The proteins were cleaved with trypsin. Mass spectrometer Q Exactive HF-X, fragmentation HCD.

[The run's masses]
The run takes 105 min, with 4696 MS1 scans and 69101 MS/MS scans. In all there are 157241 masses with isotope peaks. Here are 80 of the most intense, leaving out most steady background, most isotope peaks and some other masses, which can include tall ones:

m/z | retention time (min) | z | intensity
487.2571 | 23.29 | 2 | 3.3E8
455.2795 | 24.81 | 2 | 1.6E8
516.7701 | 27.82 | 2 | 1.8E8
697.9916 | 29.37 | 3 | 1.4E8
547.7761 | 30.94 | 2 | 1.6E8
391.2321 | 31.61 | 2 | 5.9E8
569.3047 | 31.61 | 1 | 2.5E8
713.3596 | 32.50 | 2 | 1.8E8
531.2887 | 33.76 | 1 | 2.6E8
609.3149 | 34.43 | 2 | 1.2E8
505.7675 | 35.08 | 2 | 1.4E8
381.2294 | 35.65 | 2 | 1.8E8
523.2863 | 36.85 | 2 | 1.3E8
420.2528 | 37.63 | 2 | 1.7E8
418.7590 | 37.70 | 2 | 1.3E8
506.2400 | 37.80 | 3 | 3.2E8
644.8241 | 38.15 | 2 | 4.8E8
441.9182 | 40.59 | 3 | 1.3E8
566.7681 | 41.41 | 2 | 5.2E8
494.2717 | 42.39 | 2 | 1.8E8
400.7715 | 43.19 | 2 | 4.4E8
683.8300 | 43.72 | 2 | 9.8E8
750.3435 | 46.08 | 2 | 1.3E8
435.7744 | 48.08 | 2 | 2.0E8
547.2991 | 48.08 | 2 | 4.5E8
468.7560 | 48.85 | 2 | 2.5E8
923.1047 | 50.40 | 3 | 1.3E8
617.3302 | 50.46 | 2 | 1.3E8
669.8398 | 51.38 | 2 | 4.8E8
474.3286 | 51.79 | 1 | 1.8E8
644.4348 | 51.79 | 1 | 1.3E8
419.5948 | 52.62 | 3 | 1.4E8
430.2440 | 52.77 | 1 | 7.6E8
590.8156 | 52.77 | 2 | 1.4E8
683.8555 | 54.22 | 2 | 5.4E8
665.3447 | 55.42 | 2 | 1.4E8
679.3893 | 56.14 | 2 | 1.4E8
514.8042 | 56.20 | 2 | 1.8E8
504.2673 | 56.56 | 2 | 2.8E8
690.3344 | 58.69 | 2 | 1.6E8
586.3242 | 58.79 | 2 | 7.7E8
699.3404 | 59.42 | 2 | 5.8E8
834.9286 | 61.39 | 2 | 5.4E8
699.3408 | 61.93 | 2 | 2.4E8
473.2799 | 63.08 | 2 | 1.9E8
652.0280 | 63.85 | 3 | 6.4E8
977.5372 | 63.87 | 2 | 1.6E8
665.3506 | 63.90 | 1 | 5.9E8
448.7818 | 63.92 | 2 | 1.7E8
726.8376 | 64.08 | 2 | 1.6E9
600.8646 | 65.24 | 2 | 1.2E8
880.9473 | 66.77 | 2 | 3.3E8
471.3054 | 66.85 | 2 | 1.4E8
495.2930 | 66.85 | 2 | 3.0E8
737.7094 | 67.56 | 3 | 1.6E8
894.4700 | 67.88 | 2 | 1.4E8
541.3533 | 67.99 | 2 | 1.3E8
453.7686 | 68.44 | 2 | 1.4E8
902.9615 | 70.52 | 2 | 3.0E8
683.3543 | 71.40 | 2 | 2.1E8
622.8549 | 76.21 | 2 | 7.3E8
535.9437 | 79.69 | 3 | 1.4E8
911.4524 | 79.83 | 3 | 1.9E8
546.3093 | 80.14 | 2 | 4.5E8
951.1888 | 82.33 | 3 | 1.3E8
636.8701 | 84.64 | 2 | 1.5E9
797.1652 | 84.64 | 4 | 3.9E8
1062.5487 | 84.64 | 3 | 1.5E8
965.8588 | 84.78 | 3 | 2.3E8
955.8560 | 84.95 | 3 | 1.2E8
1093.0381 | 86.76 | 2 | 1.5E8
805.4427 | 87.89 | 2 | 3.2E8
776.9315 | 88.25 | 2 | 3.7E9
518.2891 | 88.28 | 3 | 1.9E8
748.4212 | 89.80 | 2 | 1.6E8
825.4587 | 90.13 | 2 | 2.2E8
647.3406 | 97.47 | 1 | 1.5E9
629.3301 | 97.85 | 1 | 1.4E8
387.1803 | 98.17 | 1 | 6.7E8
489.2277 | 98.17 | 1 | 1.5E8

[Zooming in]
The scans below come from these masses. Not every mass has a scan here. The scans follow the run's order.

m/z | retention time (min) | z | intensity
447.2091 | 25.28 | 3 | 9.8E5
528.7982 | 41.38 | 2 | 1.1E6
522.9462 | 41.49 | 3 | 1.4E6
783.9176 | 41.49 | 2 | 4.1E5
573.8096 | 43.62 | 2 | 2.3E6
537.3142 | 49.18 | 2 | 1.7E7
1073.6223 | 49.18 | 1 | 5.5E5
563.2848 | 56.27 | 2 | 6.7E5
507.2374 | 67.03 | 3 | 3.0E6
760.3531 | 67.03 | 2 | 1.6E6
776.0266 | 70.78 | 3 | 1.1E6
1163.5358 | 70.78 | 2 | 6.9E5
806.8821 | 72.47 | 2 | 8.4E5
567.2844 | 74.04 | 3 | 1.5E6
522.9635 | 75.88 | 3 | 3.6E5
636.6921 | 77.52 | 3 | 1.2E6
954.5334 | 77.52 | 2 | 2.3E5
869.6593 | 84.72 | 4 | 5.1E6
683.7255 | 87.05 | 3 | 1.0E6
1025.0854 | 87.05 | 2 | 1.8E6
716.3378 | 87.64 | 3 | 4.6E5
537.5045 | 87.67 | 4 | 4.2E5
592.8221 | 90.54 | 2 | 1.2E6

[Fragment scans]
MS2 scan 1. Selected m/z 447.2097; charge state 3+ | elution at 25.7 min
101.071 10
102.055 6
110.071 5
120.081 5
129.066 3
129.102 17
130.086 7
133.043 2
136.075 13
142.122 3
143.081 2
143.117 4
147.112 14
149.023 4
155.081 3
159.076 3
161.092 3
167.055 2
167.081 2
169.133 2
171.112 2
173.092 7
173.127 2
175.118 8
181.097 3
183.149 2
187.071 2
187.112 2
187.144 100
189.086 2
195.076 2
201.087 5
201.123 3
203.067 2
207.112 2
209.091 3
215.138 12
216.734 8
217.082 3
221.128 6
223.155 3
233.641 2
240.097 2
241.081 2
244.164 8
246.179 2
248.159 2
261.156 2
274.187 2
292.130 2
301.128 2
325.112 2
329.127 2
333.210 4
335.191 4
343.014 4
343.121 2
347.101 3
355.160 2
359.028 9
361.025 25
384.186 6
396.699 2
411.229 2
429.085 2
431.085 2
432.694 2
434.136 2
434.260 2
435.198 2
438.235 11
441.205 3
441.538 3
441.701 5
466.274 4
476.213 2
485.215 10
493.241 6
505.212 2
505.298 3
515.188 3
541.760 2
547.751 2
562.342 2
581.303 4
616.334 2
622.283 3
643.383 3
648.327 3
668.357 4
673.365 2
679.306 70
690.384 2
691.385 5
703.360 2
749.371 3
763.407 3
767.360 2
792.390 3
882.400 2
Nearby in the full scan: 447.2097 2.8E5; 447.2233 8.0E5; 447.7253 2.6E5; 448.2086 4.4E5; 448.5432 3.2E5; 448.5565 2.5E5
Sequences that fit:
1. EQLSDMMMINK (90%)
Matched peaks: 101.071: immonium Q, 102.055: a1, 129.102: y1-H2O, 130.086: y1-NH3, 147.112: y1, 240.097: b2-H2O, 241.081: b2-NH3, 261.156: y2, 384.186: y6++, 432.694: y7-H2O++, 441.205: prec-H2O+++, 441.538: prec-NH3+++, 441.701: y7++, 476.213: y8-H2O++, 485.215: y8++, 541.760: y9++, 767.360: y6, 882.400: y7

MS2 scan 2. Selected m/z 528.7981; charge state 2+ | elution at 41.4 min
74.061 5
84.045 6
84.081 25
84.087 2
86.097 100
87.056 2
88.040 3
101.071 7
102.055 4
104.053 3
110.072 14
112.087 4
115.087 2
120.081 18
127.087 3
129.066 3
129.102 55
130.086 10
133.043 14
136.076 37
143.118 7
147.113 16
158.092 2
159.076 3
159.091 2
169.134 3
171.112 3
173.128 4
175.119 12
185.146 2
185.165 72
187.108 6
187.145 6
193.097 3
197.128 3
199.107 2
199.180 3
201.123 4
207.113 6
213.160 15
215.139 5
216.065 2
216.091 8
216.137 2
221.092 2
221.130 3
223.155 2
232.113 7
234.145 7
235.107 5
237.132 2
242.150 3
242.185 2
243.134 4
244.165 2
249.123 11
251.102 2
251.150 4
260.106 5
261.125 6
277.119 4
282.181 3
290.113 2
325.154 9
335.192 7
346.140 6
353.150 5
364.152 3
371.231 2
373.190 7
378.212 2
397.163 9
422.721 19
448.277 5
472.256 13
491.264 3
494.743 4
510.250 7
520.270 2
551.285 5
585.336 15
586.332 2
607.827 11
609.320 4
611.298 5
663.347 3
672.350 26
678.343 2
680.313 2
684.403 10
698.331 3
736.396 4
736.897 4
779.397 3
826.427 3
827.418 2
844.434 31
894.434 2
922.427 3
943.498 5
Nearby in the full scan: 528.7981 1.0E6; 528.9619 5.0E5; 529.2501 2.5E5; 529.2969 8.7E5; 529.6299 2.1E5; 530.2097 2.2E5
Sequences that fit:
1. LVC(+57.02)VHLTSK (99%)
Matched peaks: 74.061: immonium T, 84.081: immonium K-NH3, 86.097: immonium L/I, 110.072: immonium H, 129.102: y1-H2O, 130.086: y1-NH3, 133.043: immonium C(cam), 147.113: y1, 185.165: a2, 187.145: int(LT-CO), 197.128: int(LT-H2O), 213.160: b2, 215.139: int(LT), 216.137: y2-H2O, 223.155: int(HL-CO), 232.113: int(VC(+57.02)-CO), 234.145: y2, 237.132: int(VH), 251.150: int(HL), 260.106: int(VC(+57.02)), 335.192: y3, 373.190: b3, 397.163: int(C(+57.02)VH), 422.721: y7++, 448.277: y4, 472.256: b4, 510.250: int(C(+57.02)VHL), 585.336: y5, 609.320: b5, 684.403: y6, 826.427: y7-H2O, 844.434: y7, 943.498: y8

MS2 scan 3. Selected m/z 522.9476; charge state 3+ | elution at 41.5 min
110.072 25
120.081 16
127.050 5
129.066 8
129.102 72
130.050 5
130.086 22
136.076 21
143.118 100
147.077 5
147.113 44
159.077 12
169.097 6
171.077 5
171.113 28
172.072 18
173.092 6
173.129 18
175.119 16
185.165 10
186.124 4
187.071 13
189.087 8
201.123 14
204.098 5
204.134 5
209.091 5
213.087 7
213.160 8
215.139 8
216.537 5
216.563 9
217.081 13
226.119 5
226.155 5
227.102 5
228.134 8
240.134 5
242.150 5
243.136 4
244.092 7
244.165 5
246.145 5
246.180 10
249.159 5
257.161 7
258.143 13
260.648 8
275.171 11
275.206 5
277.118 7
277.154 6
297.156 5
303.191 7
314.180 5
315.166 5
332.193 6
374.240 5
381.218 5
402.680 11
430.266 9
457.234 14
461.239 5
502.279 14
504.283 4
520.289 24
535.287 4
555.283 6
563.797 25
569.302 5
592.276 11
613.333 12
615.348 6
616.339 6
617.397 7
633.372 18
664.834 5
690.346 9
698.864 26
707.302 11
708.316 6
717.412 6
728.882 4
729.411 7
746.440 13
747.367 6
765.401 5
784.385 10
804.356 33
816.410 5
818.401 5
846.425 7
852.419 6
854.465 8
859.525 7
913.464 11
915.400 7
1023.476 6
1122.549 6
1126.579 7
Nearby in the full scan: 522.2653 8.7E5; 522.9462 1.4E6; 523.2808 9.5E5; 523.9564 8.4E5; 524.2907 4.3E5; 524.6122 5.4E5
Sequences that fit:
1. GLGNVGNTHETLVQK (99%)
Matched peaks: 110.072: immonium H, 129.102: y1-H2O, 130.086: y1-NH3, 143.118: a2, 147.113: y1, 171.113: b2, 228.134: b3, 244.165: y4++, 257.161: y2-H2O, 258.143: y2-NH3, 275.171: y2, 374.240: y3, 535.287: y9++, 555.283: y10-NH3++, 563.797: y10++, 613.333: y11++, 690.346: y13-NH3++, 698.864: y13++, 717.412: y6, 854.465: y7, 1126.579: y10

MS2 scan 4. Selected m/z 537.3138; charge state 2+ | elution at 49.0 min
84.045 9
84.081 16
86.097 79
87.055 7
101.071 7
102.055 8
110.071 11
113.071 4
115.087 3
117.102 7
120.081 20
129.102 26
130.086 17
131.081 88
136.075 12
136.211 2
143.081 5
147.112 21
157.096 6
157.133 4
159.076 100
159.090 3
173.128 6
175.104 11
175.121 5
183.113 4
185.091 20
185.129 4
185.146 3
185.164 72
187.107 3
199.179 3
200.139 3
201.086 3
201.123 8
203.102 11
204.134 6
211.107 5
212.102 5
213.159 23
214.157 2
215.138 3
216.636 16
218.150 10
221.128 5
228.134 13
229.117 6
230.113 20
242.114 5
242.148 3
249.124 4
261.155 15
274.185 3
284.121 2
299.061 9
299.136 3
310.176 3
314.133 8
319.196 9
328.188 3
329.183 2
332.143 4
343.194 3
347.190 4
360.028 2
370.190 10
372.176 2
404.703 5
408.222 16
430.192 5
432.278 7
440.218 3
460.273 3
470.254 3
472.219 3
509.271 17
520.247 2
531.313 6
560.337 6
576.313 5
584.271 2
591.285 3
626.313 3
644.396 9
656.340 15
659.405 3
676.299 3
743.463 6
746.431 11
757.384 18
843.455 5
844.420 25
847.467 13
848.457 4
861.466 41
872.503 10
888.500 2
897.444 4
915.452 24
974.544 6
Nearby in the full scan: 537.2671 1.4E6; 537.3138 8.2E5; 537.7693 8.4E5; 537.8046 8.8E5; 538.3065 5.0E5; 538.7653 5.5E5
Sequences that fit:
1. VLDSVQLTAK (99%)
Matched peaks: 84.045: immonium Q-NH3, 84.081: immonium K-NH3, 86.097: immonium L/I, 101.071: immonium Q, 129.102: y1-H2O, 130.086: y1-NH3, 147.112: y1, 185.164: a2, 200.139: y2-H2O, 201.123: y2-NH3, 213.159: b2, 218.150: y2, 310.176: b3-H2O, 319.196: y3, 328.188: b3, 343.194: int(QLT), 430.192: int(DSVQ), 432.278: y4, 560.337: y5, 659.405: y6, 746.431: y7, 843.455: y8-H2O, 861.466: y8, 974.544: y9

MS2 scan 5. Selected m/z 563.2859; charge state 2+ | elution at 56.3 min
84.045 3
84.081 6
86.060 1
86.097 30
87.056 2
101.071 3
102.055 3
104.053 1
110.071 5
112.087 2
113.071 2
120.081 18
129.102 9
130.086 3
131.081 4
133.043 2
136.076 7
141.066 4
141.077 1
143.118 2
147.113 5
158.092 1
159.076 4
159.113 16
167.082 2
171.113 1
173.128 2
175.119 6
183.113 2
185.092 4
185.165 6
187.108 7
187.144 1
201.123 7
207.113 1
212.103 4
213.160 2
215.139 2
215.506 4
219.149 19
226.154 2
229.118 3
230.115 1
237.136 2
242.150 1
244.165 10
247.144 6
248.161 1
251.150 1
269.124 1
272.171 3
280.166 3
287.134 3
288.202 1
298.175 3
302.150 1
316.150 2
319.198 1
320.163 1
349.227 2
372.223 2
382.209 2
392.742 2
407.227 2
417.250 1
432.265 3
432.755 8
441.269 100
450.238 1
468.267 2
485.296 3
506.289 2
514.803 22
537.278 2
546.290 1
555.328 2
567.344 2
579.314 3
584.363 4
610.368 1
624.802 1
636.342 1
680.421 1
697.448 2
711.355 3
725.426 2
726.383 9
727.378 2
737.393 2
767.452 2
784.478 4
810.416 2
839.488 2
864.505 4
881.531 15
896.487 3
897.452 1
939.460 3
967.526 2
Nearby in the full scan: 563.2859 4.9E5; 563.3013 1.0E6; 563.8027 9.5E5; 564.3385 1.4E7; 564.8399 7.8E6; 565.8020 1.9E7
Sequences that fit:
1. SVEVFNMATK (90%)
Matched peaks: 84.045: immonium E-H2O, 84.081: immonium K-NH3, 87.056: immonium N, 102.055: immonium E, 104.053: immonium M, 120.081: immonium F, 129.102: y1-H2O, 130.086: y1-NH3, 147.113: y1, 159.113: a2, 187.108: b2, 248.161: y2, 316.150: b3, 319.198: y3, 450.238: y4, 711.355: y6, 810.416: y7, 939.460: y8

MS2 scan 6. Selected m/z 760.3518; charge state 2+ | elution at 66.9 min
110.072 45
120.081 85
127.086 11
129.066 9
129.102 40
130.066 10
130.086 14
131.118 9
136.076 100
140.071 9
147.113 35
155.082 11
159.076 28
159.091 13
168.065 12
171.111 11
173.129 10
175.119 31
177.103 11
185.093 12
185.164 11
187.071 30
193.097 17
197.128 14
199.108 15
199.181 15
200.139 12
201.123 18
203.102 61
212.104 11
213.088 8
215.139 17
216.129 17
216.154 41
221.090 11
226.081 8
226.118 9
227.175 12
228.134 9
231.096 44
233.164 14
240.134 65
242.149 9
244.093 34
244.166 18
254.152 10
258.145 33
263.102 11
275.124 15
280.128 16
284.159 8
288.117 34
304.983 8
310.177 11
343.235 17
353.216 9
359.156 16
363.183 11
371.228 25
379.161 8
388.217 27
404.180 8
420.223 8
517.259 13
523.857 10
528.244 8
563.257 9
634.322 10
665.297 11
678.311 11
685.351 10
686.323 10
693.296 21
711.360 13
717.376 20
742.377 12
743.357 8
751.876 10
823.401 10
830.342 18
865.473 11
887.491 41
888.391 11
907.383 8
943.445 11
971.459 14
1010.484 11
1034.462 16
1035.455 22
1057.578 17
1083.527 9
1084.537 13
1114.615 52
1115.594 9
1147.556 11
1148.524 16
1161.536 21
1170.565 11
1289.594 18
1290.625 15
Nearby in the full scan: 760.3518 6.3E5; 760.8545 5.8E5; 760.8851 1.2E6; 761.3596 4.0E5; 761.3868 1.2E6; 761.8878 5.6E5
Sequences that fit:
1. TEGAAFIHHFENF (99%)
Matched peaks: 110.072: immonium H, 120.081: immonium F, 203.102: a2, 213.088: b2-H2O, 231.096: b2, 263.102: y2-NH3, 280.128: y2, 288.117: b3, 359.156: b4, 693.296: y5, 830.342: y6, 943.445: y7, 1161.536: y9, 1289.594: y11

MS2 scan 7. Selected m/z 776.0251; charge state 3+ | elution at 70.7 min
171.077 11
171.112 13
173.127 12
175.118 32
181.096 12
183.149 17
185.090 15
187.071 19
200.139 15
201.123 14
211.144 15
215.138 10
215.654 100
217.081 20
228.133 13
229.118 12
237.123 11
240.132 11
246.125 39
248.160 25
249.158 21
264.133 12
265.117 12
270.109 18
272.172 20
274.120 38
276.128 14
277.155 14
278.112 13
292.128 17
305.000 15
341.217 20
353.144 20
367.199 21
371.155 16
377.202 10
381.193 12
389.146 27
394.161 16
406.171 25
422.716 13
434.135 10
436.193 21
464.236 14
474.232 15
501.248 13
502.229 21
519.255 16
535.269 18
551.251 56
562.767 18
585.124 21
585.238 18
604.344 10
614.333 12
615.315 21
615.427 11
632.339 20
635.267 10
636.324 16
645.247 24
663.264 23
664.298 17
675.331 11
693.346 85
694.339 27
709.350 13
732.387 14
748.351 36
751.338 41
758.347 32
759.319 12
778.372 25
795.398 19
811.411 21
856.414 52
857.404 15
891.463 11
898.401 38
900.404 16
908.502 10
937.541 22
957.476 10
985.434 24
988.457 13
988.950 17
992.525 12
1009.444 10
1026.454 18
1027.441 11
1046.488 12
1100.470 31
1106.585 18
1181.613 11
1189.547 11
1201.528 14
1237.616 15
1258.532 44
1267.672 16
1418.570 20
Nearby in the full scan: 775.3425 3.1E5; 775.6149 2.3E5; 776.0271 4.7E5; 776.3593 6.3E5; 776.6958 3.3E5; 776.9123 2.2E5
Sequences that fit:
1. QYNILYIC(+57.02)GTDEYGTASETK (99%)
Matched peaks: 248.160: y2, 264.133: a2, 274.120: b2-H2O, 292.128: b2, 341.217: int(NIL), 377.202: y3, 389.146: b3-NH3, 406.171: b3, 434.135: int(C(+57.02)GTD), 464.236: y4, 501.248: b4-H2O, 502.229: b4-NH3, 519.255: b4, 535.269: y5, 604.344: a5, 614.333: b5-H2O, 615.315: b5-NH3, 632.339: b5, 636.324: y6, 675.331: y7-H2O, 693.346: y7, 778.372: b6-NH3, 795.398: b6, 856.414: y8, 891.463: b7-NH3, 908.502: b7, 985.434: y9, 1009.444: y18-NH3++, 1100.470: y10, 1201.528: y11, 1258.532: y12, 1418.570: y13

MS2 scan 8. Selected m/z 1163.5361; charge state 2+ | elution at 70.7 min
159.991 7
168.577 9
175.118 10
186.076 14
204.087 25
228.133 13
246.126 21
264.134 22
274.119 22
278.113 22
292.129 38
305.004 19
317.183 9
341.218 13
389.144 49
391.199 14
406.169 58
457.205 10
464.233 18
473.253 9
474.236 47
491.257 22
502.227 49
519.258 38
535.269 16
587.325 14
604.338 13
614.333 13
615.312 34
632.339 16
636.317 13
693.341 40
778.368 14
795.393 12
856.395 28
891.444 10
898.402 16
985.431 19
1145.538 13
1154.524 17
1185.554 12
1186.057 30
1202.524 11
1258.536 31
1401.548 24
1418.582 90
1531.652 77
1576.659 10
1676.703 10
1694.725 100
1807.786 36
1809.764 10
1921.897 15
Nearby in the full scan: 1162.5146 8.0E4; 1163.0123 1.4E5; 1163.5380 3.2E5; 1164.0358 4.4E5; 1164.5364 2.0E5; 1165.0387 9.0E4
Same neutral mass as scan 7, in a different charge state and at about the same time. Recurring here: that scan's y4, y5, y6, y7, y8, y9, y12 and y13.
Sequences that fit:
1. QYNILYIC(+57.02)GTDEYGTASETK (99%)
Matched peaks: 228.133: int(NI), 264.134: a2, 274.119: b2-H2O, 278.113: int(YN), 292.129: b2, 341.218: int(NIL), 389.144: b3-NH3, 391.199: int(YNI), 406.169: b3, 464.233: y4, 491.257: a4, 502.227: b4-NH3, 519.258: b4, 535.269: y5, 604.338: a5, 614.333: b5-H2O, 615.312: b5-NH3, 632.339: b5, 636.317: y6, 693.341: y7, 778.368: b6-NH3, 795.393: b6, 856.395: y8, 891.444: b7-NH3, 985.431: y9, 1154.524: prec-H2O++, 1258.536: y12, 1401.548: y13-NH3, 1418.582: y13, 1531.652: y14, 1676.703: y15-H2O, 1694.725: y15, 1807.786: y16

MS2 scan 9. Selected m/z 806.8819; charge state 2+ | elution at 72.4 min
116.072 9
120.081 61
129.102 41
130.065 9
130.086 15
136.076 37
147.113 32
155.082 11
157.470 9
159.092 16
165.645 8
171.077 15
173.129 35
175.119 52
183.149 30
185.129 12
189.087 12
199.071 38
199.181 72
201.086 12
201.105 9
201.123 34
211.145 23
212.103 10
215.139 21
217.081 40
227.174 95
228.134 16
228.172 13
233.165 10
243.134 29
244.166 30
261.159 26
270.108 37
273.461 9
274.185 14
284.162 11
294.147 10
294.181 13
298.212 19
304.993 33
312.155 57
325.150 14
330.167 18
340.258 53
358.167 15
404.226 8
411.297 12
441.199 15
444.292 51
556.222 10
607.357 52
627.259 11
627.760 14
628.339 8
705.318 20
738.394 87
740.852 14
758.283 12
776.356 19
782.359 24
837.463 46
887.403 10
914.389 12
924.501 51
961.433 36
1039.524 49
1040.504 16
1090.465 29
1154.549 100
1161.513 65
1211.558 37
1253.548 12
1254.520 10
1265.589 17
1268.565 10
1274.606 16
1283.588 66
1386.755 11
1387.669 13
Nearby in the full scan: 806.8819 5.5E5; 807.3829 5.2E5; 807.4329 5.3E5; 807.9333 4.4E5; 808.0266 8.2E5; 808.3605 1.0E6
Sequences that fit:
1. ESLEDDSVMYGLVR (99%)
Matched peaks: 136.076: immonium Y, 175.119: y1, 189.087: a2, 199.071: b2-H2O, 217.081: b2, 274.185: y2, 312.155: b3-H2O, 330.167: b3, 441.199: b4-H2O, 444.292: y4, 556.222: b5-H2O, 607.357: y5, 738.394: y6, 758.283: b7-H2O, 837.463: y7, 924.501: y8, 1039.524: y9, 1154.549: y10, 1265.589: y11-H2O, 1283.588: y11

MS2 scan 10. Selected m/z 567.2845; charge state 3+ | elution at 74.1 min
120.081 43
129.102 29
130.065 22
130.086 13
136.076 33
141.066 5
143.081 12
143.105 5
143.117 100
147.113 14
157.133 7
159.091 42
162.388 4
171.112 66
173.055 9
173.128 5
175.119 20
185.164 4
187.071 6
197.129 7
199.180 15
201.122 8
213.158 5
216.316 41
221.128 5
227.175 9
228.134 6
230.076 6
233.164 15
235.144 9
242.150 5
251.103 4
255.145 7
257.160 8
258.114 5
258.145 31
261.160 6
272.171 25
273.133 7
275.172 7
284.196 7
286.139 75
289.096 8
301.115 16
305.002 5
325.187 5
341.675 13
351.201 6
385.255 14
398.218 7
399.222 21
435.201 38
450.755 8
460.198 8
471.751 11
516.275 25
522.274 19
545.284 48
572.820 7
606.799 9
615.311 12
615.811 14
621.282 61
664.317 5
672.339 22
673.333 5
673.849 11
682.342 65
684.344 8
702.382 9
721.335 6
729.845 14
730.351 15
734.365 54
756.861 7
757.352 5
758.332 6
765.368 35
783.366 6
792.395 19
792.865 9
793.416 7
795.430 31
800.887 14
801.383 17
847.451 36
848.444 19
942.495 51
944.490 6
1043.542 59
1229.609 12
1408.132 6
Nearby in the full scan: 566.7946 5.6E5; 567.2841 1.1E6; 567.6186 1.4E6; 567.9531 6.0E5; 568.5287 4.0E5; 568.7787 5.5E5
Sequences that fit:
1. VAADNWTFLHC(+57.02)LPR (99%)
Matched peaks: 120.081: immonium F, 143.081: int(AA), 143.117: a2, 159.091: immonium W, 171.112: b2, 175.119: y1, 187.071: int(AD), 230.076: int(DN), 233.164: int(FL-CO), 242.150: b3, 255.145: y2-NH3, 261.160: int(FL), 272.171: y2, 301.115: int(ADN), 341.675: y5++, 385.255: y3, 398.218: y6++, 471.751: y7++, 522.274: y8++, 545.284: y4, 606.799: y9-NH3++, 615.311: y9++, 615.811: y9++ M+1, 672.339: y10++, 682.342: y5, 721.335: y11-NH3++, 729.845: y11++, 730.351: y11++ M+1, 756.861: y12-NH3++, 765.368: y12++, 795.430: y6, 800.887: y13++, 801.383: y13++ M+1, 942.495: y7, 1043.542: y8, 1229.609: y9
Looks chimeric with: DGLLLWC(+57.02)QK [z=2] - 147.113: y1, 173.055: b2, 275.172: y2, 286.139: b3, 399.222: b4, 435.201: y3, 621.282: y4, 734.365: y5, 847.451: y6

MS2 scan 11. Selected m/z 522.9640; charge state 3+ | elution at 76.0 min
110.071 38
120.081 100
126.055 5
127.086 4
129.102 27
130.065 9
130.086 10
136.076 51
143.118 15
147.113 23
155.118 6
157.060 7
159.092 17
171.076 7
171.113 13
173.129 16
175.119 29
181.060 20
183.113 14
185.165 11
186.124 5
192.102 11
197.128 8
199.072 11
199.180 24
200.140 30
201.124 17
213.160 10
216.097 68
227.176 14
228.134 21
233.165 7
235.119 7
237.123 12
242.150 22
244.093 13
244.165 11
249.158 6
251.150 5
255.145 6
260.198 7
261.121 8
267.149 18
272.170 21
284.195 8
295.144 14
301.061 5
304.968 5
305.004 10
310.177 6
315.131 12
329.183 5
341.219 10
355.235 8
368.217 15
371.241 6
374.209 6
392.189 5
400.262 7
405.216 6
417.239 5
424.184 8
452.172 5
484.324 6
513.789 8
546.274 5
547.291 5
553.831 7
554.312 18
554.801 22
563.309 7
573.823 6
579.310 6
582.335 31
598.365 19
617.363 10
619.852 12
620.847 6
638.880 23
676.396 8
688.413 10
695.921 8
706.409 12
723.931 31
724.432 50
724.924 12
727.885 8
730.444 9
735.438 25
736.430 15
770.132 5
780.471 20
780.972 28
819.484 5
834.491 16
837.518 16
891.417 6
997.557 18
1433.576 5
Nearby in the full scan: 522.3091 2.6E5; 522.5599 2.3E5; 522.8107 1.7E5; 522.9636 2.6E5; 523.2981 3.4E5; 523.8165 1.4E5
Sequences that fit:
1. SQLLQYVHNLVPR (99%)
Matched peaks: 110.071: immonium H, 136.076: immonium Y, 175.119: y1, 186.124: y3++, 199.072: b2-NH3, 216.097: b2, 255.145: y2-NH3, 272.170: y2, 329.183: b3, 355.235: int(QLL), 368.217: y6++, 371.241: y3, 405.216: int(LQY), 484.324: y4, 554.801: y9-NH3++, 563.309: y9++, 598.365: y5, 619.852: y10++, 676.396: y11++, 834.491: y7, 997.557: y8

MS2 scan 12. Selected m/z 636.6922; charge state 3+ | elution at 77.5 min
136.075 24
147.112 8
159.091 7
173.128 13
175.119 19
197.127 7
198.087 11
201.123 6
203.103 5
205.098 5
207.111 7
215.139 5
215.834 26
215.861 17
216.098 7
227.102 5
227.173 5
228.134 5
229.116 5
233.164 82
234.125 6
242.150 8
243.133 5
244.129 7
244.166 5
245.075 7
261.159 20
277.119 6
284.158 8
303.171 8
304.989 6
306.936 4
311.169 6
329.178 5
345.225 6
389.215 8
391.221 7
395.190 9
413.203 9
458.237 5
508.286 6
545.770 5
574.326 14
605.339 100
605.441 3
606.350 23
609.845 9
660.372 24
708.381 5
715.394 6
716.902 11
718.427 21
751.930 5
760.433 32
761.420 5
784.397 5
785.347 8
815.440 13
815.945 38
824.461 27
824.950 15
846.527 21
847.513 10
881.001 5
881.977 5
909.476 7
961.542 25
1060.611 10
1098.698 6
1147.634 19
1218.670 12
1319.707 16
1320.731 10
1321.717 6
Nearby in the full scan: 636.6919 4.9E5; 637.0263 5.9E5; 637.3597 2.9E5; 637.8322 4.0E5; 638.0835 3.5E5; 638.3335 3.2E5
Sequences that fit:
1. FLQSITASVDKIPYGIR (99%)
Matched peaks: 136.075: immonium Y, 173.128: int(SI-CO), 175.119: y1, 197.127: int(IT-H2O), 198.087: int(QS-H2O), 201.123: int(SI), 215.139: int(IT), 216.098: int(QS), 233.164: a2, 242.150: int(LQ), 244.129: int(DK), 261.159: b2, 303.171: y5++, 345.225: y3, 389.215: b3, 458.237: b4-H2O, 508.286: y4, 574.326: y10++, 605.339: y5, 609.845: y11++, 660.372: y12++, 716.902: y13++, 718.427: y6, 760.433: y14++, 761.420: b7, 815.440: y15-H2O++, 815.945: y15-NH3++, 824.461: y15++, 846.527: y7, 881.001: y16++, 961.542: y8, 1060.611: y9, 1147.634: y10, 1218.670: y11, 1319.707: y12

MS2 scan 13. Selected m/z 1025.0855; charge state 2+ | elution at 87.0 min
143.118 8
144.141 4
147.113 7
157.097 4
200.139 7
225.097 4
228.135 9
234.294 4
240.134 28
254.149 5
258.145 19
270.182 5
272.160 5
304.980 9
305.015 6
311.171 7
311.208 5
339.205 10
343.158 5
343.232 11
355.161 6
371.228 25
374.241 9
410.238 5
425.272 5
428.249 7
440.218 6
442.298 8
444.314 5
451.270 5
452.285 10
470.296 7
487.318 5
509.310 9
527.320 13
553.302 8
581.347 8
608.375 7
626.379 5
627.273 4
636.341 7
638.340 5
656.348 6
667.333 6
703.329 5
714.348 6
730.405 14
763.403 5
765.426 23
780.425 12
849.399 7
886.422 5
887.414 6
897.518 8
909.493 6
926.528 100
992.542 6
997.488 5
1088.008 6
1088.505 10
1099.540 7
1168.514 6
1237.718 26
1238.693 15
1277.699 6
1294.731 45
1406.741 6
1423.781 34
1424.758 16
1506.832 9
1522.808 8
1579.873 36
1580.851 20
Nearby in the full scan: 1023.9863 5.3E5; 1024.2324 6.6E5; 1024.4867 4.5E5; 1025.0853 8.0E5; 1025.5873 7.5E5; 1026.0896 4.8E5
Sequences that fit:
1. GSLLVGVEGPTIPVNEINIK (99%)
Matched peaks: 147.113: y1, 157.097: int(VG), 200.139: int(IN-CO), 228.135: int(IN), 240.134: b3-H2O, 258.145: b3, 270.182: int(LVG), 311.171: int(PVN), 343.158: int(VNE), 343.232: a4, 371.228: b4, 374.241: y3, 442.298: a5, 452.285: b5-H2O, 470.296: b5, 487.318: y4, 509.310: b6-H2O, 527.320: b6, 608.375: b7-H2O, 626.379: b7, 730.405: y6, 909.493: b10, 926.528: y8, 992.542: b11-H2O, 1237.718: y11, 1277.699: y12-NH3, 1294.731: y12, 1406.741: y13-NH3, 1423.781: y13, 1579.873: y15

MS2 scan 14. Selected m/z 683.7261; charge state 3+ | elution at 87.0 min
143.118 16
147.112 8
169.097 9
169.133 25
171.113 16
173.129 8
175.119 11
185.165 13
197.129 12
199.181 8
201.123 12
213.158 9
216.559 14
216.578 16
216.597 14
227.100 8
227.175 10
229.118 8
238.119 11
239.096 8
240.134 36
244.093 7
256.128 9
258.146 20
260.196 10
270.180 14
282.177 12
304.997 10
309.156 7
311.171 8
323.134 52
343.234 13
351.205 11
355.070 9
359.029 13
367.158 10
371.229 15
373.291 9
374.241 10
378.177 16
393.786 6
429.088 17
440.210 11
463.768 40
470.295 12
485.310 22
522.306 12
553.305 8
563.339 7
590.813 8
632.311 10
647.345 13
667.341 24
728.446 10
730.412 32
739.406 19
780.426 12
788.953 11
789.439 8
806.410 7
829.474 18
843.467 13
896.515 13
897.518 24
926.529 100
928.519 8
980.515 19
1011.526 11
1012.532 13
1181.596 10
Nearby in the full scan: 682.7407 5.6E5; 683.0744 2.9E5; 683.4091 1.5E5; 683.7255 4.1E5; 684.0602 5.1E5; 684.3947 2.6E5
Same neutral mass as scan 13, at another charge and at about the same time. Recurring here: scan 13's b3, b4, b5, y1, y3, y6 and y8.
Sequences that fit:
1. GSLLVGVEGPTIPVNEINIK (90%)
Matched peaks: 147.112: y1, 238.119: int(GPT-H2O), 240.134: b3-H2O, 256.128: int(GPT), 258.146: b3, 260.196: y2, 270.180: int(LVG), 311.171: int(PVN), 343.234: a4, 371.229: b4, 374.241: y3, 440.210: int(PVNE), 463.768: y8++, 470.295: b5, 667.341: int(PVNEIN), 730.412: y6, 829.474: y7, 896.515: y17++, 926.529: y8

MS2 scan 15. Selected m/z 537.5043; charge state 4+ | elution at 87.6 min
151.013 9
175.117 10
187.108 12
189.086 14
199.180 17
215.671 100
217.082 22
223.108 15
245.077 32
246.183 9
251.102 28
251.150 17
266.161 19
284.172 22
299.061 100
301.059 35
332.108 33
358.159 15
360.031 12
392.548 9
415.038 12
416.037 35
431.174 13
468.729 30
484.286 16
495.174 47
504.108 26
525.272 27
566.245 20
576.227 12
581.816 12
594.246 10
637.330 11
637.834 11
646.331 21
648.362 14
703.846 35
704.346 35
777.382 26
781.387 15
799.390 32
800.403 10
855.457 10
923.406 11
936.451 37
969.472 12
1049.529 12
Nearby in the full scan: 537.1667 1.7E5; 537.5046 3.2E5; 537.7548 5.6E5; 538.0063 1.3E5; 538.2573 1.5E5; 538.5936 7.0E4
Sequences that fit:
1. YSEDVFDEILHEADSLHK (99%)
Matched peaks: 223.108: a2, 251.102: b2, 266.161: y2-H2O, 284.172: y2, 332.108: int(SED), 358.159: int(DEI), 431.174: int(SEDV), 468.729: y8++, 484.286: y4, 495.174: b4, 525.272: y9++, 566.245: a5, 576.227: b5-H2O, 581.816: y10++, 594.246: b5, 637.330: y11-H2O++, 637.834: y11-H2O++ M+1, 646.331: y11++, 703.846: y12++, 704.346: y12++ M+1, 777.382: y13++, 781.387: y7-H2O, 799.390: y7, 923.406: b16-H2O++, 936.451: y8, 1049.529: y9

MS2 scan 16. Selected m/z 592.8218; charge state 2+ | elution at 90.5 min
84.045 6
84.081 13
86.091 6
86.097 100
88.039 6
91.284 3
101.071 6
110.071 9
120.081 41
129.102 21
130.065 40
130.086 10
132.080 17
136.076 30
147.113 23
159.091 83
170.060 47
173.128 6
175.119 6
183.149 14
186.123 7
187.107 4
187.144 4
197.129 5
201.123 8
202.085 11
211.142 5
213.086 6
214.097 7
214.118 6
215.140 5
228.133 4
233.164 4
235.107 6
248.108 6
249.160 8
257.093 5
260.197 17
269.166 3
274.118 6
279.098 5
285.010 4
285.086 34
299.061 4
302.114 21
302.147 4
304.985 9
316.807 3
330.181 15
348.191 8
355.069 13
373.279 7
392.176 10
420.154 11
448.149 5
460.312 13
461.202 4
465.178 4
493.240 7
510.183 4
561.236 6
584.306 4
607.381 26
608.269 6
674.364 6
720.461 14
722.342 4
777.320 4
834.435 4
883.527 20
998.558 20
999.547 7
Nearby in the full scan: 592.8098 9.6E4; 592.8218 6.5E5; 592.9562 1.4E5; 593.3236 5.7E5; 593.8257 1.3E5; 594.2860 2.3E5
Sequences that fit:
1. WDYIFSIIK (99%)
Matched peaks: 84.081: immonium K-NH3, 86.097: immonium L/I, 88.039: immonium D, 120.081: immonium F, 129.102: y1-H2O, 130.086: y1-NH3, 136.076: immonium Y, 147.113: y1, 159.091: immonium W, 173.128: int(SI-CO), 201.123: int(SI), 235.107: int(FS), 260.197: y2, 274.118: a2, 279.098: int(DY), 302.114: b2, 330.181: int(IFS-H2O), 348.191: int(IFS), 373.279: y3, 460.312: y4, 465.178: b3, 584.306: prec-NH3++, 607.381: y5, 720.461: y6, 883.527: y7, 998.558: y8

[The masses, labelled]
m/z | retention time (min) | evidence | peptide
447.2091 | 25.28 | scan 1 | EQLSDMMMINK
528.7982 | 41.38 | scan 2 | LVC(+57.02)VHLTSK
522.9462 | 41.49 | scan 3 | GLGNVGNTHETLVQK
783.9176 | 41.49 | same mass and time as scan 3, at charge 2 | GLGNVGNTHETLVQK
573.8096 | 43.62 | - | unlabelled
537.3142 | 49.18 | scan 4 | VLDSVQLTAK
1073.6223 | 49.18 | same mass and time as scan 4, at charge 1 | VLDSVQLTAK
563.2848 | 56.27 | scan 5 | SVEVFNMATK
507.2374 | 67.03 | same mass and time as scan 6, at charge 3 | TEGAAFIHHFENF
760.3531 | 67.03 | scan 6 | TEGAAFIHHFENF
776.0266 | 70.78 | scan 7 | QYNILYIC(+57.02)GTDEYGTASETK
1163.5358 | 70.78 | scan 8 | QYNILYIC(+57.02)GTDEYGTASETK
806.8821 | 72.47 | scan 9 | ESLEDDSVMYGLVR
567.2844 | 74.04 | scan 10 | VAADNWTFLHC(+57.02)LPR
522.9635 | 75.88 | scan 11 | SQLLQYVHNLVPR
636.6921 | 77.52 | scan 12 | FLQSITASVDKIPYGIR
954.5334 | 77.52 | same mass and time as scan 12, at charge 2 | FLQSITASVDKIPYGIR
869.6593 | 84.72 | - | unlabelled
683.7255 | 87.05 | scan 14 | GSLLVGVEGPTIPVNEINIK
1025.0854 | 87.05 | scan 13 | GSLLVGVEGPTIPVNEINIK
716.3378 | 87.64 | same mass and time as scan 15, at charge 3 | YSEDVFDEILHEADSLHK
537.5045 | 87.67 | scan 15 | YSEDVFDEILHEADSLHK
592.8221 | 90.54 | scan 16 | WDYIFSIIK